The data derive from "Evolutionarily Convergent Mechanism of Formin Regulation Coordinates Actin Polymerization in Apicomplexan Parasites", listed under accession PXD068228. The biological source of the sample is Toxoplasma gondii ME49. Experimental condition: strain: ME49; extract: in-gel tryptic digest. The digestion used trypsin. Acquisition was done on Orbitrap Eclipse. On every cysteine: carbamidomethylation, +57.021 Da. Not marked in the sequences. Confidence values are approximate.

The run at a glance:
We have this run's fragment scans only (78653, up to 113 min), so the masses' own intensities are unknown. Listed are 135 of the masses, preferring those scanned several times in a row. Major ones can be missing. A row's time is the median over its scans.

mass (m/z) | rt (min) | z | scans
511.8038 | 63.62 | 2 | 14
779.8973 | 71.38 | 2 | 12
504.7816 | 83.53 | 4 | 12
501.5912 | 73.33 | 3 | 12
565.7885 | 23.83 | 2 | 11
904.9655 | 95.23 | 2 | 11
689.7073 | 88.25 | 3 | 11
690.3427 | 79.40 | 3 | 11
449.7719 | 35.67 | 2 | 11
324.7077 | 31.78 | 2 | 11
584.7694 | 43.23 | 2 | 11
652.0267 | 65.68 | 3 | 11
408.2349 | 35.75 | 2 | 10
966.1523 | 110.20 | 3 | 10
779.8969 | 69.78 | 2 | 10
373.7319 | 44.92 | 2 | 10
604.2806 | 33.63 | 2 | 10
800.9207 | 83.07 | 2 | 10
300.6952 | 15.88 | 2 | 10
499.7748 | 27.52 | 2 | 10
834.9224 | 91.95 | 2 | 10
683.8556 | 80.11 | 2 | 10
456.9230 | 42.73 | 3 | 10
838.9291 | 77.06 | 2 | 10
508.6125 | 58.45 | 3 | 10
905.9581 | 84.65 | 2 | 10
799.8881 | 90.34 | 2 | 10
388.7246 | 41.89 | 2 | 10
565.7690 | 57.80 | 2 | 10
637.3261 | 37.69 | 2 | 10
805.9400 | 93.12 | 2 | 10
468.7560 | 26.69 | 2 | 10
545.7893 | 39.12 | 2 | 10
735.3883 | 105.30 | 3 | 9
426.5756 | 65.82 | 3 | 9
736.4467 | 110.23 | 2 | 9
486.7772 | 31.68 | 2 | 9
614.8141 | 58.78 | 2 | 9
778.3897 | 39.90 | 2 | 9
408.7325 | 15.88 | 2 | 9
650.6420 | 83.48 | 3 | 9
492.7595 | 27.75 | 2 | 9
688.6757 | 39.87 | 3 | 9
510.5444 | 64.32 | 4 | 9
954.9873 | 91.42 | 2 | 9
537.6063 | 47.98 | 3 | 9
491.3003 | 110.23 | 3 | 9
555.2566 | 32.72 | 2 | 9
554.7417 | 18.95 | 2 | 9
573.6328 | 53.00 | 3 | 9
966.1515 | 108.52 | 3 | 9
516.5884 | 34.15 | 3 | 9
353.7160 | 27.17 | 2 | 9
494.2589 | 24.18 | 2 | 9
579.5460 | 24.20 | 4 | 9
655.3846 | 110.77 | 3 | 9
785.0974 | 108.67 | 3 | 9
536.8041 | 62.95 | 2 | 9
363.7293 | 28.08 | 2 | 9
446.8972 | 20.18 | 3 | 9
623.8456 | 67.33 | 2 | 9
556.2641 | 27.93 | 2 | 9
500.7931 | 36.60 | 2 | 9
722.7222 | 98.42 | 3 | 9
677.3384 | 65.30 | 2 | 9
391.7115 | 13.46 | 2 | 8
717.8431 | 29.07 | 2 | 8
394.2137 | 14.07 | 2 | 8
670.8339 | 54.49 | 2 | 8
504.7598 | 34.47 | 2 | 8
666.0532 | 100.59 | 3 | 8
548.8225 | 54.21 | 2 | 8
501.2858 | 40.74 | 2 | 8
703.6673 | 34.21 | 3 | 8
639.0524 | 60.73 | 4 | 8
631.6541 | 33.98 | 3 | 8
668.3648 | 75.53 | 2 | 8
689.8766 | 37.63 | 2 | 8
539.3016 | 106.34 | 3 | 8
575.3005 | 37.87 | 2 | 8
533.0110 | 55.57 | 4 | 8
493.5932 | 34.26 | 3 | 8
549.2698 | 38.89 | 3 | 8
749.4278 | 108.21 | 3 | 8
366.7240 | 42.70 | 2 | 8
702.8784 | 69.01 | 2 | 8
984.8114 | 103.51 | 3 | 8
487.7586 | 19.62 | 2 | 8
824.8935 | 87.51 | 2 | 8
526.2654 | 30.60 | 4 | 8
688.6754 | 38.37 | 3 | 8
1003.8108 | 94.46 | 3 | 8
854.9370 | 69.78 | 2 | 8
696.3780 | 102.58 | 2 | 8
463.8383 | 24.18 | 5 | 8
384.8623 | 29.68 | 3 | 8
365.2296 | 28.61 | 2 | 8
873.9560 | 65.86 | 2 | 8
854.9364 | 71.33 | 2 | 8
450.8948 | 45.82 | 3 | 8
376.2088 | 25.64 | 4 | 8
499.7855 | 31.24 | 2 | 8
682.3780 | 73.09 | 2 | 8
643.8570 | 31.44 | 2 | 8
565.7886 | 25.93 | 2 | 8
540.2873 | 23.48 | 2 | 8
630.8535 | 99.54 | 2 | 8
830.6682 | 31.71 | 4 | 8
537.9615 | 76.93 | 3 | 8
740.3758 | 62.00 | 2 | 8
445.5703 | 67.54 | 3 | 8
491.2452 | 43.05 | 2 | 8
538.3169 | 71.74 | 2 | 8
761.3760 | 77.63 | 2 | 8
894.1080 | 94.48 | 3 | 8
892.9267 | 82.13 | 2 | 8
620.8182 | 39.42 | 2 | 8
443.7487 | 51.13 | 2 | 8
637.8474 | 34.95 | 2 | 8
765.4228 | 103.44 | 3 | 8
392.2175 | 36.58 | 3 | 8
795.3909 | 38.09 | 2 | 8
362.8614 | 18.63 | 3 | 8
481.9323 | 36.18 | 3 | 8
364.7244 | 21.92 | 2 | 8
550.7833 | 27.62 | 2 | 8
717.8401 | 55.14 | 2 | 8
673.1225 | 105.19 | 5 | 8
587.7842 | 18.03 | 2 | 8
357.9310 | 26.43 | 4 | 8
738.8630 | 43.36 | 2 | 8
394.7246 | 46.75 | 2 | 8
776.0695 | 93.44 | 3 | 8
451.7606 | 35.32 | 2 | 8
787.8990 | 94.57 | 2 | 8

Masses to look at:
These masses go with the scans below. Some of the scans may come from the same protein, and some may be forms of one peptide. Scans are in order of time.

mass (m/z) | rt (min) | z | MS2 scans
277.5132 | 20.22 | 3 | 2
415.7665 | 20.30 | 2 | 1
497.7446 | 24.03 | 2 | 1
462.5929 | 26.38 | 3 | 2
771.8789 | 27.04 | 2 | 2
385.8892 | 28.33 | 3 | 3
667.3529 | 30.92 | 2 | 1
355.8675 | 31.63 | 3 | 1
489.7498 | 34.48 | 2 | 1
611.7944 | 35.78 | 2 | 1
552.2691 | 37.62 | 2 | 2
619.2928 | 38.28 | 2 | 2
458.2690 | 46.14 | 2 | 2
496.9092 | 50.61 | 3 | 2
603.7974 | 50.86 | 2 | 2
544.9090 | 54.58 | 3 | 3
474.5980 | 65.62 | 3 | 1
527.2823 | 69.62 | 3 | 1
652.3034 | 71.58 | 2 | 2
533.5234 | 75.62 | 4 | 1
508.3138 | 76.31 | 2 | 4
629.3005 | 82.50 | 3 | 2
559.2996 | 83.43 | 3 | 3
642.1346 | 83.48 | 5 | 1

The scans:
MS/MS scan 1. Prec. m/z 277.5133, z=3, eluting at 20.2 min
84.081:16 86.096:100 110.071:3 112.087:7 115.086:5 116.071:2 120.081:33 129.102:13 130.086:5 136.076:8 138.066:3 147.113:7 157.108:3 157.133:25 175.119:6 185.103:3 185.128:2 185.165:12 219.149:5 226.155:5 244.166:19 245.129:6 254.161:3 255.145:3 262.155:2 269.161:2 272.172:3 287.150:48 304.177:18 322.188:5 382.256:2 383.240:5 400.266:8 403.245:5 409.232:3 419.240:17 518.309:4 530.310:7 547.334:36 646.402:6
Peak labels: imm K-NH3 84.081; imm L/I 86.096; imm R-NH3 112.087; imm F 120.081; y1-H2O 129.102; y1-NH3 130.086; y1 147.113; a2 157.133; b2 185.128; y2-H2O 226.155; y2 244.166; int(RP) 254.161; int(FR) 304.177; y3-H2O 382.256; y3-NH3 383.240; y3 400.266; int(VFR) 403.245; y4-NH3 530.310; y4 547.334; y5 646.402
Candidates, best first:
1. ALVFRPK (0.99)

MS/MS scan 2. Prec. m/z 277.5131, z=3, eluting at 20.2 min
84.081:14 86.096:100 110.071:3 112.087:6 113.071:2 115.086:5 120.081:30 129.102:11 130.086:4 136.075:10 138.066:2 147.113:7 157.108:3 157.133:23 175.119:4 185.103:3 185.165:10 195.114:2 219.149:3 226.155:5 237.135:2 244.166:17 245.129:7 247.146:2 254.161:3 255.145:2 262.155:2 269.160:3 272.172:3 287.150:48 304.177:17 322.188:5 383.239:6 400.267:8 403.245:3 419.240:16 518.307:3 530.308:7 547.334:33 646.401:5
Same precursor as scan 1 and at about the same time. Recurring here: that scan's y1, y2, y3, y4 and y5.
Peak labels: imm K-NH3 84.081; imm L/I 86.096; imm R-NH3 112.087; imm F 120.081; y1-H2O 129.102; y1-NH3 130.086; y1 147.113; a2 157.133; int(VF-CO) 219.149; y2-H2O 226.155; y2 244.166; int(VF) 247.146; int(RP) 254.161; int(FR) 304.177; y3-NH3 383.239; y3 400.267; int(VFR) 403.245; y4-NH3 530.308; y4 547.334; y5 646.401
Candidates, best first:
1. ALVFRPK (0.99)

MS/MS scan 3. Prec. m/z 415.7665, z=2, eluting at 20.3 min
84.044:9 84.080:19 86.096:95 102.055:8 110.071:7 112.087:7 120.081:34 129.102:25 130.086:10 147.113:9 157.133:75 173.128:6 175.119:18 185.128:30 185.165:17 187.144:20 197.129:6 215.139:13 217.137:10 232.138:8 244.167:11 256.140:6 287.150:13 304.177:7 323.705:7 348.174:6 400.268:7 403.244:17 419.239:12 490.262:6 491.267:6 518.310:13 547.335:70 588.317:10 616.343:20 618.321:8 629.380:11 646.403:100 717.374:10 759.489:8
The same neutral mass as scan 1, in a different charge state and at about the same time. Shared peaks include that scan's b2, y1, y2, y3, y4 and y5.
Peak labels: imm K-NH3 84.080; imm L/I 86.096; imm R-NH3 112.087; imm F 120.081; y1-H2O 129.102; y1-NH3 130.086; y1 147.113; a2 157.133; b2 185.128; y2 244.167; int(FR) 304.177; y5++ 323.705; y3 400.268; int(VFR) 403.244; y4 547.335; y5-NH3 629.380; y5 646.403; y6 759.489
Candidates, best first:
1. ALVFRPK (0.99)

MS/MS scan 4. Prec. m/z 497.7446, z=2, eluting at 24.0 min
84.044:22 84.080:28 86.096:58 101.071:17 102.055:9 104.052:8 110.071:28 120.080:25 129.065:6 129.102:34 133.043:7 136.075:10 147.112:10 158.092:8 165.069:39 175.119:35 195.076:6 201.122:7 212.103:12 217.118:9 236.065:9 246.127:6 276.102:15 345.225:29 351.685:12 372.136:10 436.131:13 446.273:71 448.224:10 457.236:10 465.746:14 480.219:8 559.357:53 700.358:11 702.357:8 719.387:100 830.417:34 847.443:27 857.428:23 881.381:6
Peak labels: imm Q-NH3 84.044; imm L/I 86.096; imm Q 101.071; imm M 104.052; imm C(cam) 133.043; y1-NH3 158.092; y1 175.119; b2-CH4SO 212.103; b2 276.102; y3 345.225; y6-NH3++ 351.685; b3-CH4SO 372.136; b3 436.131; y4 446.273; p-CH4SO++ 465.746; y5 559.357; y6-NH3 702.357; y6 719.387; y7-NH3 830.417; y7 847.443
Candidates, best first:
1. M(+15.99)QCITGLR (0.99)

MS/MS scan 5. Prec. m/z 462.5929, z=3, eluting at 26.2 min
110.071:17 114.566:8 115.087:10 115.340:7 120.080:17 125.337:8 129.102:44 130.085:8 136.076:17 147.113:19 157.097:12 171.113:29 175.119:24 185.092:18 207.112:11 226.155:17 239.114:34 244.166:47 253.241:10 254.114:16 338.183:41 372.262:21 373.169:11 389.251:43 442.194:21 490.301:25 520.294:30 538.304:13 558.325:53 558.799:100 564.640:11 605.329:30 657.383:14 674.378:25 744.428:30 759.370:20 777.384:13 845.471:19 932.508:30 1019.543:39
Peak labels: y1-H2O 129.102; y1-NH3 130.085; y1 147.113; int(GV) 157.097; b2 171.113; int(PS) 185.092; y2-H2O 226.155; y2 244.166; y3 372.262; int(PSST) 373.169; y5 558.325; y11++ 558.799; y7 744.428; y8 845.471; y9 932.508; y10 1019.543
Candidates, best first:
1. LGVPSSTSVGEKPK (0.99)

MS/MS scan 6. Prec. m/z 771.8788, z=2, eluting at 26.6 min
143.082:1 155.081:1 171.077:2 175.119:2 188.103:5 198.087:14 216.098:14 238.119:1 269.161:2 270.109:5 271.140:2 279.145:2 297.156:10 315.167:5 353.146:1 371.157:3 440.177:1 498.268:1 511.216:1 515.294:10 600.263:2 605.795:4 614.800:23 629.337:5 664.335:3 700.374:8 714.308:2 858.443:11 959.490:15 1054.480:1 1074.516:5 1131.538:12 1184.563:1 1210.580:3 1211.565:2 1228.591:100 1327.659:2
Peak labels: int(AA) 143.082; int(PG) 155.081; y1 175.119; a2 188.103; b2-H2O 198.087; b2 216.098; int(PGD) 270.109; b3-H2O 297.156; b3 315.167; int(PGDT) 371.157; y5-NH3 498.268; y5 515.294; y13-H2O++ 605.795; y13++ 614.800; y6 629.337; y14++ 664.335; y7 700.374; y9 858.443; y10 959.490; y11 1074.516; y12 1131.538; y13-H2O 1210.580; y13-NH3 1211.565; y13 1228.591; y14 1327.659
Candidates, best first:
1. NTVPGDTSAANPSGVR (0.99)

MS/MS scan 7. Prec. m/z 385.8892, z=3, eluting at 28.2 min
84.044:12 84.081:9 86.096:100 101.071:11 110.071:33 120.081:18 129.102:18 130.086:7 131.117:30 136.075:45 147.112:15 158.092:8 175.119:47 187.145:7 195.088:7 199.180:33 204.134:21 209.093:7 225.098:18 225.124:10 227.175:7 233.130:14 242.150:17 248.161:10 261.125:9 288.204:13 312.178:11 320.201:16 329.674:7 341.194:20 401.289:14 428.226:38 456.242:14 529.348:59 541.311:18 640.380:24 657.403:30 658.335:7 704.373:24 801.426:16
Peak labels: imm Q-NH3 84.044; imm K-NH3 84.081; imm L/I 86.096; imm Q 101.071; imm H 110.071; y1-H2O 129.102; y1-NH3 130.086; imm Y 136.075; y1 147.112; int(HG) 195.088; a2 199.180; y2 204.134; int(SH) 225.098; b2 227.175; int(PY-CO) 233.130; int(LQ) 242.150; int(PY) 261.125; y3 341.194; y4 428.226; y8-H2O++ 456.242; y5 541.311; y6 704.373; y7 801.426
Candidates, best first:
1. LLQPYISHGK (0.99)

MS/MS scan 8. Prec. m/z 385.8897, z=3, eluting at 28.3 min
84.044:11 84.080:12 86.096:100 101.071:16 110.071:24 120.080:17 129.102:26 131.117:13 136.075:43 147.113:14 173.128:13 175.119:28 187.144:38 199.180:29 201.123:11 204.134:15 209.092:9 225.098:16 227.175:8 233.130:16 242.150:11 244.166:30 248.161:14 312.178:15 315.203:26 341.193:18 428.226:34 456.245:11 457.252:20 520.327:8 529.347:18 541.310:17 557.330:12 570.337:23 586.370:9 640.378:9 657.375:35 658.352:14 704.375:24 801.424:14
The same precursor as scan 7 and at about the same time. Shared peaks include scan 7's b2, y1, y2, y3, y4, y5, y6 and y7.
Peak labels: imm Q-NH3 84.044; imm K-NH3 84.080; imm L/I 86.096; imm Q 101.071; imm H 110.071; y1-H2O 129.102; imm Y 136.075; y1 147.113; int(IS-CO) 173.128; a2 199.180; int(IS) 201.123; y2 204.134; int(SH) 225.098; b2 227.175; int(LQ) 242.150; y3 341.193; y4 428.226; y8-H2O++ 456.245; y5 541.310; y6 704.375; y7 801.424
Candidates, best first:
1. LLQPYISHGK (0.99)

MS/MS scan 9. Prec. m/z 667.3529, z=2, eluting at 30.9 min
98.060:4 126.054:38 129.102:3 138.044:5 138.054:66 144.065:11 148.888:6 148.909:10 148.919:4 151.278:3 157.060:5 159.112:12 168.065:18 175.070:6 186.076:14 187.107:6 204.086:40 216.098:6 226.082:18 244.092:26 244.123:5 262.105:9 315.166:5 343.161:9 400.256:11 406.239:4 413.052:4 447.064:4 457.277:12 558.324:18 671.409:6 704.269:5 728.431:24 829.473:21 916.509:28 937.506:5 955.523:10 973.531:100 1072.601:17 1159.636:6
Peak labels: y1-H2O 129.102; b2-H2O 157.060; int(SV-CO) 159.112; b2 175.070; int(SV) 187.107; b3-H2O 244.092; b3 262.105; b4-H2O 343.161; y4 400.256; y9-H2O++ 406.239; y5 457.277; y6 558.324; y7 671.409; y8 728.431; y9 829.473; y10 916.509; y11-H2O 955.523; y11 973.531; y12 1072.601; y13 1159.636
Candidates, best first:
1. SSSVGSTGLTGPGVK (0.99)

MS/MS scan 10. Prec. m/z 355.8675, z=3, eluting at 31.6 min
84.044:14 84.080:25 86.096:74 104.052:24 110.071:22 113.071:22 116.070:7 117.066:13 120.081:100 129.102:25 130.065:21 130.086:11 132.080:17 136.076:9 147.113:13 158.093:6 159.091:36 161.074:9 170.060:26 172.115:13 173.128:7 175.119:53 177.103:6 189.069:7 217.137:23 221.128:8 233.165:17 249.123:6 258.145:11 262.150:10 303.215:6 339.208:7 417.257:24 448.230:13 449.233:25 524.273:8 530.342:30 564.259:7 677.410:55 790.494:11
Peak labels: imm K-NH3 84.080; imm L/I 86.096; imm M 104.052; a2 117.066; imm F 120.081; y1-NH3 158.093; int(GM-CO) 161.074; y1 175.119; int(GM) 189.069; y2 303.215; y5++ 339.208; y3 417.257; y4 530.342; y5 677.410; y6 790.494
Candidates, best first:
1. SGMIFINKR (0.99)

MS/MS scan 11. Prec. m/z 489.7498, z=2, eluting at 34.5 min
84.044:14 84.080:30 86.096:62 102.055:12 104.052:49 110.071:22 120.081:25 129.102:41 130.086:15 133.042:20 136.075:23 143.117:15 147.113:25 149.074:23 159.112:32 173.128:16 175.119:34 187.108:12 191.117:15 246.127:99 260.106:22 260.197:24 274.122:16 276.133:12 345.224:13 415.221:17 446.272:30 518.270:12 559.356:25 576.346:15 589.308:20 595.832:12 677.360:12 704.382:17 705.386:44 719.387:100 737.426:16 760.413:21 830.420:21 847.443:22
Relative to scan 4, this peptide measures about 15.99 Da lighter. The peaks in common include scan 4's y1, y3, y4, y5, y6 and y7. Moved by the same mass: scan 4's b2 to 260.106.
Peak labels: imm Q-NH3 84.044; imm L/I 86.096; imm M 104.052; imm C(cam) 133.042; y1 175.119; b2 260.106; y3 345.224; y7-H2O++ 415.221; y4 446.272; y5 559.356; y6 719.387; y7-NH3 830.420; y7 847.443
Candidates, best first:
1. MQCITGLR (0.90)

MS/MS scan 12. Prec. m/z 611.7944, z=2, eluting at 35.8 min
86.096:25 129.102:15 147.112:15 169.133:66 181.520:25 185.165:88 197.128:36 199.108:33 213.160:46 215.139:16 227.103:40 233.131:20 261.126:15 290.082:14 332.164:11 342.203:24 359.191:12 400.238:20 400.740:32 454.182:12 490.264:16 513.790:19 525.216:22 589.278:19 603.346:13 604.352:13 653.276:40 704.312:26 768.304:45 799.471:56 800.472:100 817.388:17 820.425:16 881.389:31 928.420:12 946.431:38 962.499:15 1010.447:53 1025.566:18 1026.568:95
Peak labels: imm L/I 86.096; y1-H2O 129.102; y1 147.112; a2 185.165; b2 213.160; b3 342.203; y3 454.182; y4 525.216; y6-CH4SO 589.278; y6 653.276; y7 768.304; y8-CH4SO 817.388; y8 881.389; y9-CH4SO 946.431
Candidates, best first:
1. LVELDGAACM(+15.99)K (0.99)

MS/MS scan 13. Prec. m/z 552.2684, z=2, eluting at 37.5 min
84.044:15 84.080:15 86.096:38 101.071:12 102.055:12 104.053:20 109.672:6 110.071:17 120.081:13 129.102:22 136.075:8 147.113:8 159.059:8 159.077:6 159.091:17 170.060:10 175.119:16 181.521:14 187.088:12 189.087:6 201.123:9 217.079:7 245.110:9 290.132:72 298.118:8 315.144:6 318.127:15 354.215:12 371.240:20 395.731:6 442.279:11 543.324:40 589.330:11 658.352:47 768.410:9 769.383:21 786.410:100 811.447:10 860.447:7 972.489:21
Peak labels: imm Q-NH3 84.044; imm Q 101.071; imm M 104.053; imm W 159.091; y1 175.119; a2 290.132; int(WQ) 315.144; b2 318.127; y3-NH3 354.215; y3 371.240; y4 442.279; y5 543.324; y6 658.352; y7-NH3 769.383; y7 786.410; y8 972.489
Candidates, best first:
1. MWQDTAPVR (0.99)

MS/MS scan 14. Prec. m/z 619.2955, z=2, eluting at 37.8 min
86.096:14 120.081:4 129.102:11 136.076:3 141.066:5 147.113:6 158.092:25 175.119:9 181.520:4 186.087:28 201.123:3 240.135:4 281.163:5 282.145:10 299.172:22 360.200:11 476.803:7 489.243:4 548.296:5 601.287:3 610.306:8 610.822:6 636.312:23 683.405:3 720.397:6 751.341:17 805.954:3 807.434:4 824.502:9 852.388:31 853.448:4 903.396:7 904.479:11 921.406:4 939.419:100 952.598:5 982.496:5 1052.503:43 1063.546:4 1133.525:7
Peak labels: imm L/I 86.096; imm F 120.081; a2 158.092; y1 175.119; b2 186.087; int(LS) 201.123; b3-H2O 281.163; b3-NH3 282.145; b3 299.172; y3 360.200; y4 489.243; y5 636.312; y6 751.341; y7 852.388; y8-H2O 921.406; y8 939.419; y9 1052.503
Candidates, best first:
1. NALSTDFEGQR (0.99)

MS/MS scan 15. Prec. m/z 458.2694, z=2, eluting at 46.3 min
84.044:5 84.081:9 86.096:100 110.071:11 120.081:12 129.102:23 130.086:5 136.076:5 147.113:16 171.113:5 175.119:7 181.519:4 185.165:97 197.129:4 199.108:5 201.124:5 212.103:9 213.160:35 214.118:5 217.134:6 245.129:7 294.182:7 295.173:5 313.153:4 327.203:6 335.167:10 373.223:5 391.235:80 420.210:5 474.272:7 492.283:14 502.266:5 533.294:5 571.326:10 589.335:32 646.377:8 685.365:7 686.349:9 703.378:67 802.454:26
Peak labels: imm K-NH3 84.081; imm L/I 86.096; imm F 120.081; y1-H2O 129.102; y1-NH3 130.086; y1 147.113; int(PT-CO) 171.113; a2 185.165; int(PT) 199.108; int(NP) 212.103; b2 213.160; int(VN) 214.118; int(PF-CO) 217.134; int(PF) 245.129; y2 294.182; y5++ 295.173; int(NPT) 313.153; b3 327.203; y3-H2O 373.223; y3 391.235; y4-H2O 474.272; y4 492.283; y5-H2O 571.326; y5 589.335; y6-H2O 685.365; y6-NH3 686.349; y6 703.378; y7 802.454
Candidates, best first:
1. LVNPTPFK (0.99)

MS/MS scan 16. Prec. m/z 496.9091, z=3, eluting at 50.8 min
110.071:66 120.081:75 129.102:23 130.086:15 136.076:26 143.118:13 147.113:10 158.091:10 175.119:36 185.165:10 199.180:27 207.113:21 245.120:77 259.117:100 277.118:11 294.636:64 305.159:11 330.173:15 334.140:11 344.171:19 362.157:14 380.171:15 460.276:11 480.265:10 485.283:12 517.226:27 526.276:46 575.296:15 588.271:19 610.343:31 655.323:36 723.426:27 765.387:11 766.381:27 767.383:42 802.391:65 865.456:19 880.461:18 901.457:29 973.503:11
Peak labels: imm H 110.071; imm F 120.081; y1-NH3 158.091; y1 175.119; b4++ 259.117; int(FE) 277.118; b5++ 294.636; y2-NH3 305.159; int(FEG) 334.140; b6++ 344.171; b3-H2O 362.157; b3 380.171; b4 517.226; y4 526.276; b5 588.271; y5 655.323; y6 802.391; y7 901.457
Candidates, best first:
1. HNQHAVFEGFFR (0.99)

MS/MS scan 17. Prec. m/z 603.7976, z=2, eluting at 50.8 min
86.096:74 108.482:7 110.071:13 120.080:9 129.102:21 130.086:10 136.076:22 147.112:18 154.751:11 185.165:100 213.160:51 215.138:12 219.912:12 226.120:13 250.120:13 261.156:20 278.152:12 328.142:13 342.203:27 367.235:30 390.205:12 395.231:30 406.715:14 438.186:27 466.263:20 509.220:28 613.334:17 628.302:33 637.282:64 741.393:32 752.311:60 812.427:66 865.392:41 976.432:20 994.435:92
Compared with scan 12, the neutral mass is about 15.99 Da lighter. Recurring here: that scan's b2, b3 and y1. Shifted by that mass: scan 12's y3 to 438.186, y4 to 509.220, y6 to 637.282, y7 to 752.311, y8 to 865.392.
Peak labels: imm L/I 86.096; y1-H2O 129.102; y1-NH3 130.086; y1 147.112; a2 185.165; b2 213.160; y2 278.152; b3 342.203; y3 438.186; y4 509.220; y6 637.282; y7 752.311; y8 865.392; y9-H2O 976.432; y9 994.435
Candidates, best first:
1. LVELDGAACMK (0.99)

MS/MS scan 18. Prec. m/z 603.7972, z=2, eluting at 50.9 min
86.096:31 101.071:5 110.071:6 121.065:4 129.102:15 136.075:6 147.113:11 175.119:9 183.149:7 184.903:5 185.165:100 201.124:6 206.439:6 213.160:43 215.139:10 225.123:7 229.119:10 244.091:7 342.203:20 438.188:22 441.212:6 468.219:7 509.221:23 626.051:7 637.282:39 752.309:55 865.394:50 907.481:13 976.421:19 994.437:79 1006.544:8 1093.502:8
The same precursor as scan 17 and at about the same time. Recurring here: that scan's b3, y1, y3, y4, y6, y7, y8 and y9.
Peak labels: imm L/I 86.096; y1-H2O 129.102; y1 147.113; a2 185.165; int(VE-CO) 201.124; b2 213.160; int(VE) 229.119; int(DGA) 244.091; b3 342.203; y3 438.188; y4 509.221; y6 637.282; y7 752.309; y8 865.394; y9-H2O 976.421; y9 994.437; y10 1093.502
Candidates, best first:
1. LVELDGAACMK (0.99)

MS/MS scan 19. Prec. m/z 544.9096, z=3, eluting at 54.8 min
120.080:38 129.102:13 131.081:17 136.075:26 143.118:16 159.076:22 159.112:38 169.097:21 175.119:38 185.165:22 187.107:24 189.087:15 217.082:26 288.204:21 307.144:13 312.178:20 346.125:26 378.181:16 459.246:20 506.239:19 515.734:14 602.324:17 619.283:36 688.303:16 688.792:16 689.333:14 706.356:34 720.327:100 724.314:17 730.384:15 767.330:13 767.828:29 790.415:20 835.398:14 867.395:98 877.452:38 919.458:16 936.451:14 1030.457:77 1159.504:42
Peak labels: imm F 120.080; int(SA-CO) 131.081; imm Y 136.075; int(SA) 159.076; a2 159.112; b2-H2O 169.097; y1 175.119; b2 187.107; int(SE-CO) 189.087; int(SE) 217.082; y2 312.178; int(SEE) 346.125; y3 459.246; y7++ 515.734; y4 619.283; y10++ 688.303; y5 720.327; y12++ 767.330; y6 867.395; y7 1030.457; y8 1159.504
Candidates, best first:
1. VSASEEYFTCFHR (0.99)

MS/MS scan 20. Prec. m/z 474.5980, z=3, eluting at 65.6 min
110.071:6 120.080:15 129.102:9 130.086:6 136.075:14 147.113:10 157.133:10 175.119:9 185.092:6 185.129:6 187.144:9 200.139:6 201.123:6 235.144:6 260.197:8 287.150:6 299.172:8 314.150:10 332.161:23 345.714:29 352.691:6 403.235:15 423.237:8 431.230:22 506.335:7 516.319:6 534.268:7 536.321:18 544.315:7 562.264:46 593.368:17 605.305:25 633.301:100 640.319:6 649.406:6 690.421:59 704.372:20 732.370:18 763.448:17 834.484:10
Peak labels: imm F 120.080; y1-H2O 129.102; y1-NH3 130.086; y1 147.113; int(PS) 185.092; y2 260.197; b2-NH3 287.150; int(PSF-H2O) 314.150; int(PSF) 332.161; y6++ 345.714; int(VPSF) 431.230; y4 506.335; a4 534.268; int(PSFVL) 544.315; b4 562.264; y5 593.368; a5 605.305; b5 633.301; y6 690.421; a6 704.372; b6 732.370
Candidates, best first:
1. FREEAVPSFVLK (0.99)

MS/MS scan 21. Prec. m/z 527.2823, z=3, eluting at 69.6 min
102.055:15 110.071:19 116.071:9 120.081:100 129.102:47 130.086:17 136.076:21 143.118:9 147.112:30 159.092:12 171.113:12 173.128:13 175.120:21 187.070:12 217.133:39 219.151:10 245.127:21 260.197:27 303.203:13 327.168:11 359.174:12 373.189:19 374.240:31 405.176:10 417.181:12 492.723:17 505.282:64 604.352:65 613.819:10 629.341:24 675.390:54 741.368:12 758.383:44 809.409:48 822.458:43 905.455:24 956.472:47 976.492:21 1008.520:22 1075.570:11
Peak labels: imm E 102.055; imm F 120.081; y1-H2O 129.102; y1-NH3 130.086; int(AV-CO) 143.118; y1 147.112; int(AV) 171.113; int(GE) 187.070; int(PF-CO) 217.133; int(PF) 245.127; y3 303.203; int(VMAG) 359.174; int(PFQ) 373.189; y4 374.240; int(GEFA) 405.176; y5 505.282; y6 604.352; b6 629.341; y7 675.390; b7-NH3 741.368; b7 758.383; y8 822.458; b8 905.455; b9 976.492; y10 1008.520; b10 1075.570
Candidates, best first:
1. KAPFQGEFAVMAGVK (0.99)

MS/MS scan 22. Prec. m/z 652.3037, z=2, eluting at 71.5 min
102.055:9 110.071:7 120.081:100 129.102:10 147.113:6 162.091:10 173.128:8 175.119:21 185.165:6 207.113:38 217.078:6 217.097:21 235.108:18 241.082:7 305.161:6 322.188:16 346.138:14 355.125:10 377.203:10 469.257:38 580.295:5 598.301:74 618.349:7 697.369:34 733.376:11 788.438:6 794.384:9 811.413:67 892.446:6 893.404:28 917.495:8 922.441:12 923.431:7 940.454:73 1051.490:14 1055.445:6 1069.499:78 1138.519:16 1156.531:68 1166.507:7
Peak labels: imm E 102.055; imm F 120.081; y1 175.119; a2 207.113; b2-H2O 217.097; b2 235.108; y2-NH3 305.161; y2 322.188; b3-H2O 346.138; y3 469.257; y4-H2O 580.295; y4 598.301; y5 697.369; y6-NH3 794.384; y6 811.413; y7-H2O 922.441; y7-NH3 923.431; y7 940.454; y8-H2O 1051.490; y8 1069.499; y9-H2O 1138.519; y9 1156.531
Candidates, best first:
1. FSEENVEFFR (0.99)

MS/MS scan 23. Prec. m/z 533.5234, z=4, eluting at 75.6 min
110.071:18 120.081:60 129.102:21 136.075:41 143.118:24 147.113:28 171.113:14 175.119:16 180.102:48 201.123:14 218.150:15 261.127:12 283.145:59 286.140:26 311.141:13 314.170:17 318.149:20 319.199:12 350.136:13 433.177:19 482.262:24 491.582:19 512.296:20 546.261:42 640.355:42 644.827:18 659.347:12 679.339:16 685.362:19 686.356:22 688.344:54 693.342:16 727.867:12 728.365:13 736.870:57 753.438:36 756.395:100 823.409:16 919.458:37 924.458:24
Peak labels: imm H 110.071; imm F 120.081; y1-H2O 129.102; imm Y 136.075; int(GL-CO) 143.118; y1 147.113; int(GL) 171.113; y2-NH3 201.123; y2 218.150; b2 261.127; int(FY-CO) 283.145; int(GLD) 286.140; int(FY) 311.141; b3 318.149; y3 319.199; int(M(+15.99)GLD) 433.177; y4 482.262; y14+++ 491.582; b5 546.261; y12++ 644.827; b6 659.347; y13-H2O++ 679.339; y6 686.356; y13++ 688.344; y14-H2O++ 727.867; y14-NH3++ 728.365; y14++ 736.870; b7 756.395; y7 823.409; y8 924.458
Candidates, best first:
1. IM(+15.99)GLDLPSGGHLTHGFYTAK (0.99)

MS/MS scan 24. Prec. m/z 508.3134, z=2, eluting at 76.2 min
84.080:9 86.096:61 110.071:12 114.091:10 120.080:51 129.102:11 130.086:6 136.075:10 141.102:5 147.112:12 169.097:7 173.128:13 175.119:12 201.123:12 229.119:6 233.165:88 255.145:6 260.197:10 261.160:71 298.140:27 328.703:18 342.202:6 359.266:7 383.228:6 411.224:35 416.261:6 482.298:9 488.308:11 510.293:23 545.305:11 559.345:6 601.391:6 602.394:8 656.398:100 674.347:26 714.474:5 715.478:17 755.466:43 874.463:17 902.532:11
Peak labels: imm K-NH3 84.080; imm L/I 86.096; imm F 120.080; y1-H2O 129.102; y1-NH3 130.086; int(PA-CO) 141.102; y1 147.112; int(PA) 169.097; a2 233.165; b2 261.160; int(PAE) 298.140; y6++ 328.703; int(ELV) 342.202; y3 359.266; int(PAEL) 411.224; y4 488.308; int(PAELV) 510.293; y5 559.345; y6 656.398; y7 755.466; y8 902.532
Candidates, best first:
1. LFVPAELVK (0.99)

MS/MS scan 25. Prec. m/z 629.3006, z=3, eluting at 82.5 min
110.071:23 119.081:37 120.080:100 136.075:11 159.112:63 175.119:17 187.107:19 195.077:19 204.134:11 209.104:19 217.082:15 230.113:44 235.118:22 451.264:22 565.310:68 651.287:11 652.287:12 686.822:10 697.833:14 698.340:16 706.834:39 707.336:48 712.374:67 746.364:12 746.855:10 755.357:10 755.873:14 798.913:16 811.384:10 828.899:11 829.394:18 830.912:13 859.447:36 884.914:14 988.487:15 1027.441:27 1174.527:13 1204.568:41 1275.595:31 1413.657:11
Peak labels: imm H 110.071; imm F 120.080; imm Y 136.075; y1 175.119; int(HA) 209.104; int(SE) 217.082; b2 230.113; int(PH) 235.118; y3 451.264; y4 565.310; b11-H2O++ 652.287; y11-H2O++ 697.833; y11-H2O++ M+1 698.340; y11++ 706.834; y11++ M+1 707.336; y5 712.374; y12-H2O++ 746.364; y12-NH3++ 746.855; y12++ 755.357; y13++ 828.899; y13++ M+1 829.394; y6 859.447; y7 988.487; b9 1027.441; b10 1174.527; y9 1204.568; y10 1275.595
Candidates, best first:
1. TQFPHASEEFFNYLR (0.99)

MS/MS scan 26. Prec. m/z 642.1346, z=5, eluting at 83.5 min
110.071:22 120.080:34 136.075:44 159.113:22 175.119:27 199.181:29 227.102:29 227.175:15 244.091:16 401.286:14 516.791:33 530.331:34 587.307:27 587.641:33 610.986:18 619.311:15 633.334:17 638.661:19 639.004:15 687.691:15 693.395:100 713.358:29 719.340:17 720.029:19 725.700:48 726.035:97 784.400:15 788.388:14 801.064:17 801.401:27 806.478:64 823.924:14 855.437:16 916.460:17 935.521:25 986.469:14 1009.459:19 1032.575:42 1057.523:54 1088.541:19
Peak labels: imm H 110.071; imm Y 136.075; y1 175.119; int(LL-CO) 199.181; int(PE) 227.102; int(LL) 227.175; int(QD) 244.091; y3 401.286; y8++ 516.791; y4 530.331; b17+++ 587.307; b17+++ M+1 587.641; b18+++ 610.986; y5 693.395; b21+++ 725.700; b21+++ M+1 726.035; b15++ 788.388; b23+++ 801.064; b23+++ M+1 801.401; y6 806.478; b16++ 823.924; y7 935.521; y8 1032.575
Candidates, best first:
1. HGEEGSRPTGTKPLQALATQDPELYELLR (0.90)

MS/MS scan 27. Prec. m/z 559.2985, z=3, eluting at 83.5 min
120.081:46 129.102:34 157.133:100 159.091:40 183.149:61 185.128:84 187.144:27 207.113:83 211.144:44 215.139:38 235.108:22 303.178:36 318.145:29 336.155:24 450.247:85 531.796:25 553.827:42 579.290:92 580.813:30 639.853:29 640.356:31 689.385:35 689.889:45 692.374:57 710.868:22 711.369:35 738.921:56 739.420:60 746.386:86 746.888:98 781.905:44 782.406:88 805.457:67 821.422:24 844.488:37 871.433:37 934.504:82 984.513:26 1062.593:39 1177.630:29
Peak labels: imm F 120.081; a2 157.133; imm W 159.091; b2 185.128; y3 303.178; y4 450.247; y9++ 531.796; y5 579.290; y6 692.374; y12++ 710.868; y12++ M+1 711.369; y13++ 746.386; y13++ M+1 746.888; y14++ 781.905; y7 805.457; b8 871.433; y8 934.504; b9 984.513; y9 1062.593; y10 1177.630
Candidates, best first:
1. LAAGWDKELLEFGAR (0.99)

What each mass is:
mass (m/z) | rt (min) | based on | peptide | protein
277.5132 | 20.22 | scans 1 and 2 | ALVFRPK | Serine hydroxymethyltransferase (S8G5B9)
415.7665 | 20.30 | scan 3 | ALVFRPK | Serine hydroxymethyltransferase (S8G5B9)
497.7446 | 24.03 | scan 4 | M(+15.99)QCITGLR | Nicotinate phosphoribosyltransferase (A0A125YMB6)
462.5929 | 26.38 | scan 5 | LGVPSSTSVGEKPK | Polynucleotide kinase 3 phosphatase (S8FC50)
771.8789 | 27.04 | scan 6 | NTVPGDTSAANPSGVR | Serine hydroxymethyltransferase (S8G5B9)
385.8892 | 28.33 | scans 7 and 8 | LLQPYISHGK | Nicotinate phosphoribosyltransferase (A0A125YMB6)
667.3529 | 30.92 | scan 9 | SSSVGSTGLTGPGVK | Polynucleotide kinase 3 phosphatase (S8FC50)
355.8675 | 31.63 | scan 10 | SGMIFINKR | Serine hydroxymethyltransferase (S8G5B9)
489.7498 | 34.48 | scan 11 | MQCITGLR | Nicotinate phosphoribosyltransferase (A0A125YMB6)
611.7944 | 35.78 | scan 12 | LVELDGAACM(+15.99)K | Nicotinate phosphoribosyltransferase (A0A125YMB6)
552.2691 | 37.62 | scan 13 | MWQDTAPVR | Nicotinate phosphoribosyltransferase (A0A125YMB6)
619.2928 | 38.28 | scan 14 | NALSTDFEGQR | Polynucleotide kinase 3 phosphatase (S8FC50)
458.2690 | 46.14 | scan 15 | LVNPTPFK | Nicotinate phosphoribosyltransferase (A0A125YMB6)
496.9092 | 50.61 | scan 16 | HNQHAVFEGFFR | Nicotinate phosphoribosyltransferase (A0A125YMB6)
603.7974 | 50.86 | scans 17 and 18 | LVELDGAACMK | Nicotinate phosphoribosyltransferase (A0A125YMB6)
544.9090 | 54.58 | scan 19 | VSASEEYFTCFHR | Nicotinate phosphoribosyltransferase (A0A125YMB6)
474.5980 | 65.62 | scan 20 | FREEAVPSFVLK | Polynucleotide kinase 3 phosphatase (S8FC50)
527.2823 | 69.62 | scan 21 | KAPFQGEFAVMAGVK | Nicotinate phosphoribosyltransferase (A0A125YMB6)
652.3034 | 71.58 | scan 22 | FSEENVEFFR | Nicotinate phosphoribosyltransferase (A0A125YMB6)
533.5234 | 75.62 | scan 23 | IM(+15.99)GLDLPSGGHLTHGFYTAK | Serine hydroxymethyltransferase (S8G5B9)
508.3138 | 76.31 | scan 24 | LFVPAELVK | Polynucleotide kinase 3 phosphatase (S8FC50)
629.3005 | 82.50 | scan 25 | TQFPHASEEFFNYLR | Nicotinate phosphoribosyltransferase (A0A125YMB6)
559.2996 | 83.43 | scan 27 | LAAGWDKELLEFGAR | Nicotinate phosphoribosyltransferase (A0A125YMB6)
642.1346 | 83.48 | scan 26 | HGEEGSRPTGTKPLQALATQDPELYELLR | Serine hydroxymethyltransferase (S8G5B9)

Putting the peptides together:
- Scans 1, 2, 3, 6, 10, 23 and 26: 5 peptides of Serine hydroxymethyltransferase (TGME49_234190, S8G5B9). These scans cover residues 138-166, 266-285, 318-324, 392-400 and 504-519 of its 595 residues.
- Scans 4, 7, 8, 11, 12, 13, 15, 16, 17, 18, 19, 21, 22, 25 and 27: 11 peptides of Nicotinate phosphoribosyltransferase (TGME49_208530, A0A125YMB6). These scans cover residues 59-85, 96-120, 180-194, 442-452, 519-528, 541-548 and 557-586 of its 589 residues.
- Scans 5, 9, 14, 20 and 24: 5 peptides of Polynucleotide kinase 3 phosphatase (TGME49_208320, S8FC50). These scans cover residues 316-329, 430-438, 461-475, 624-634 and 644-655 of its 703 residues.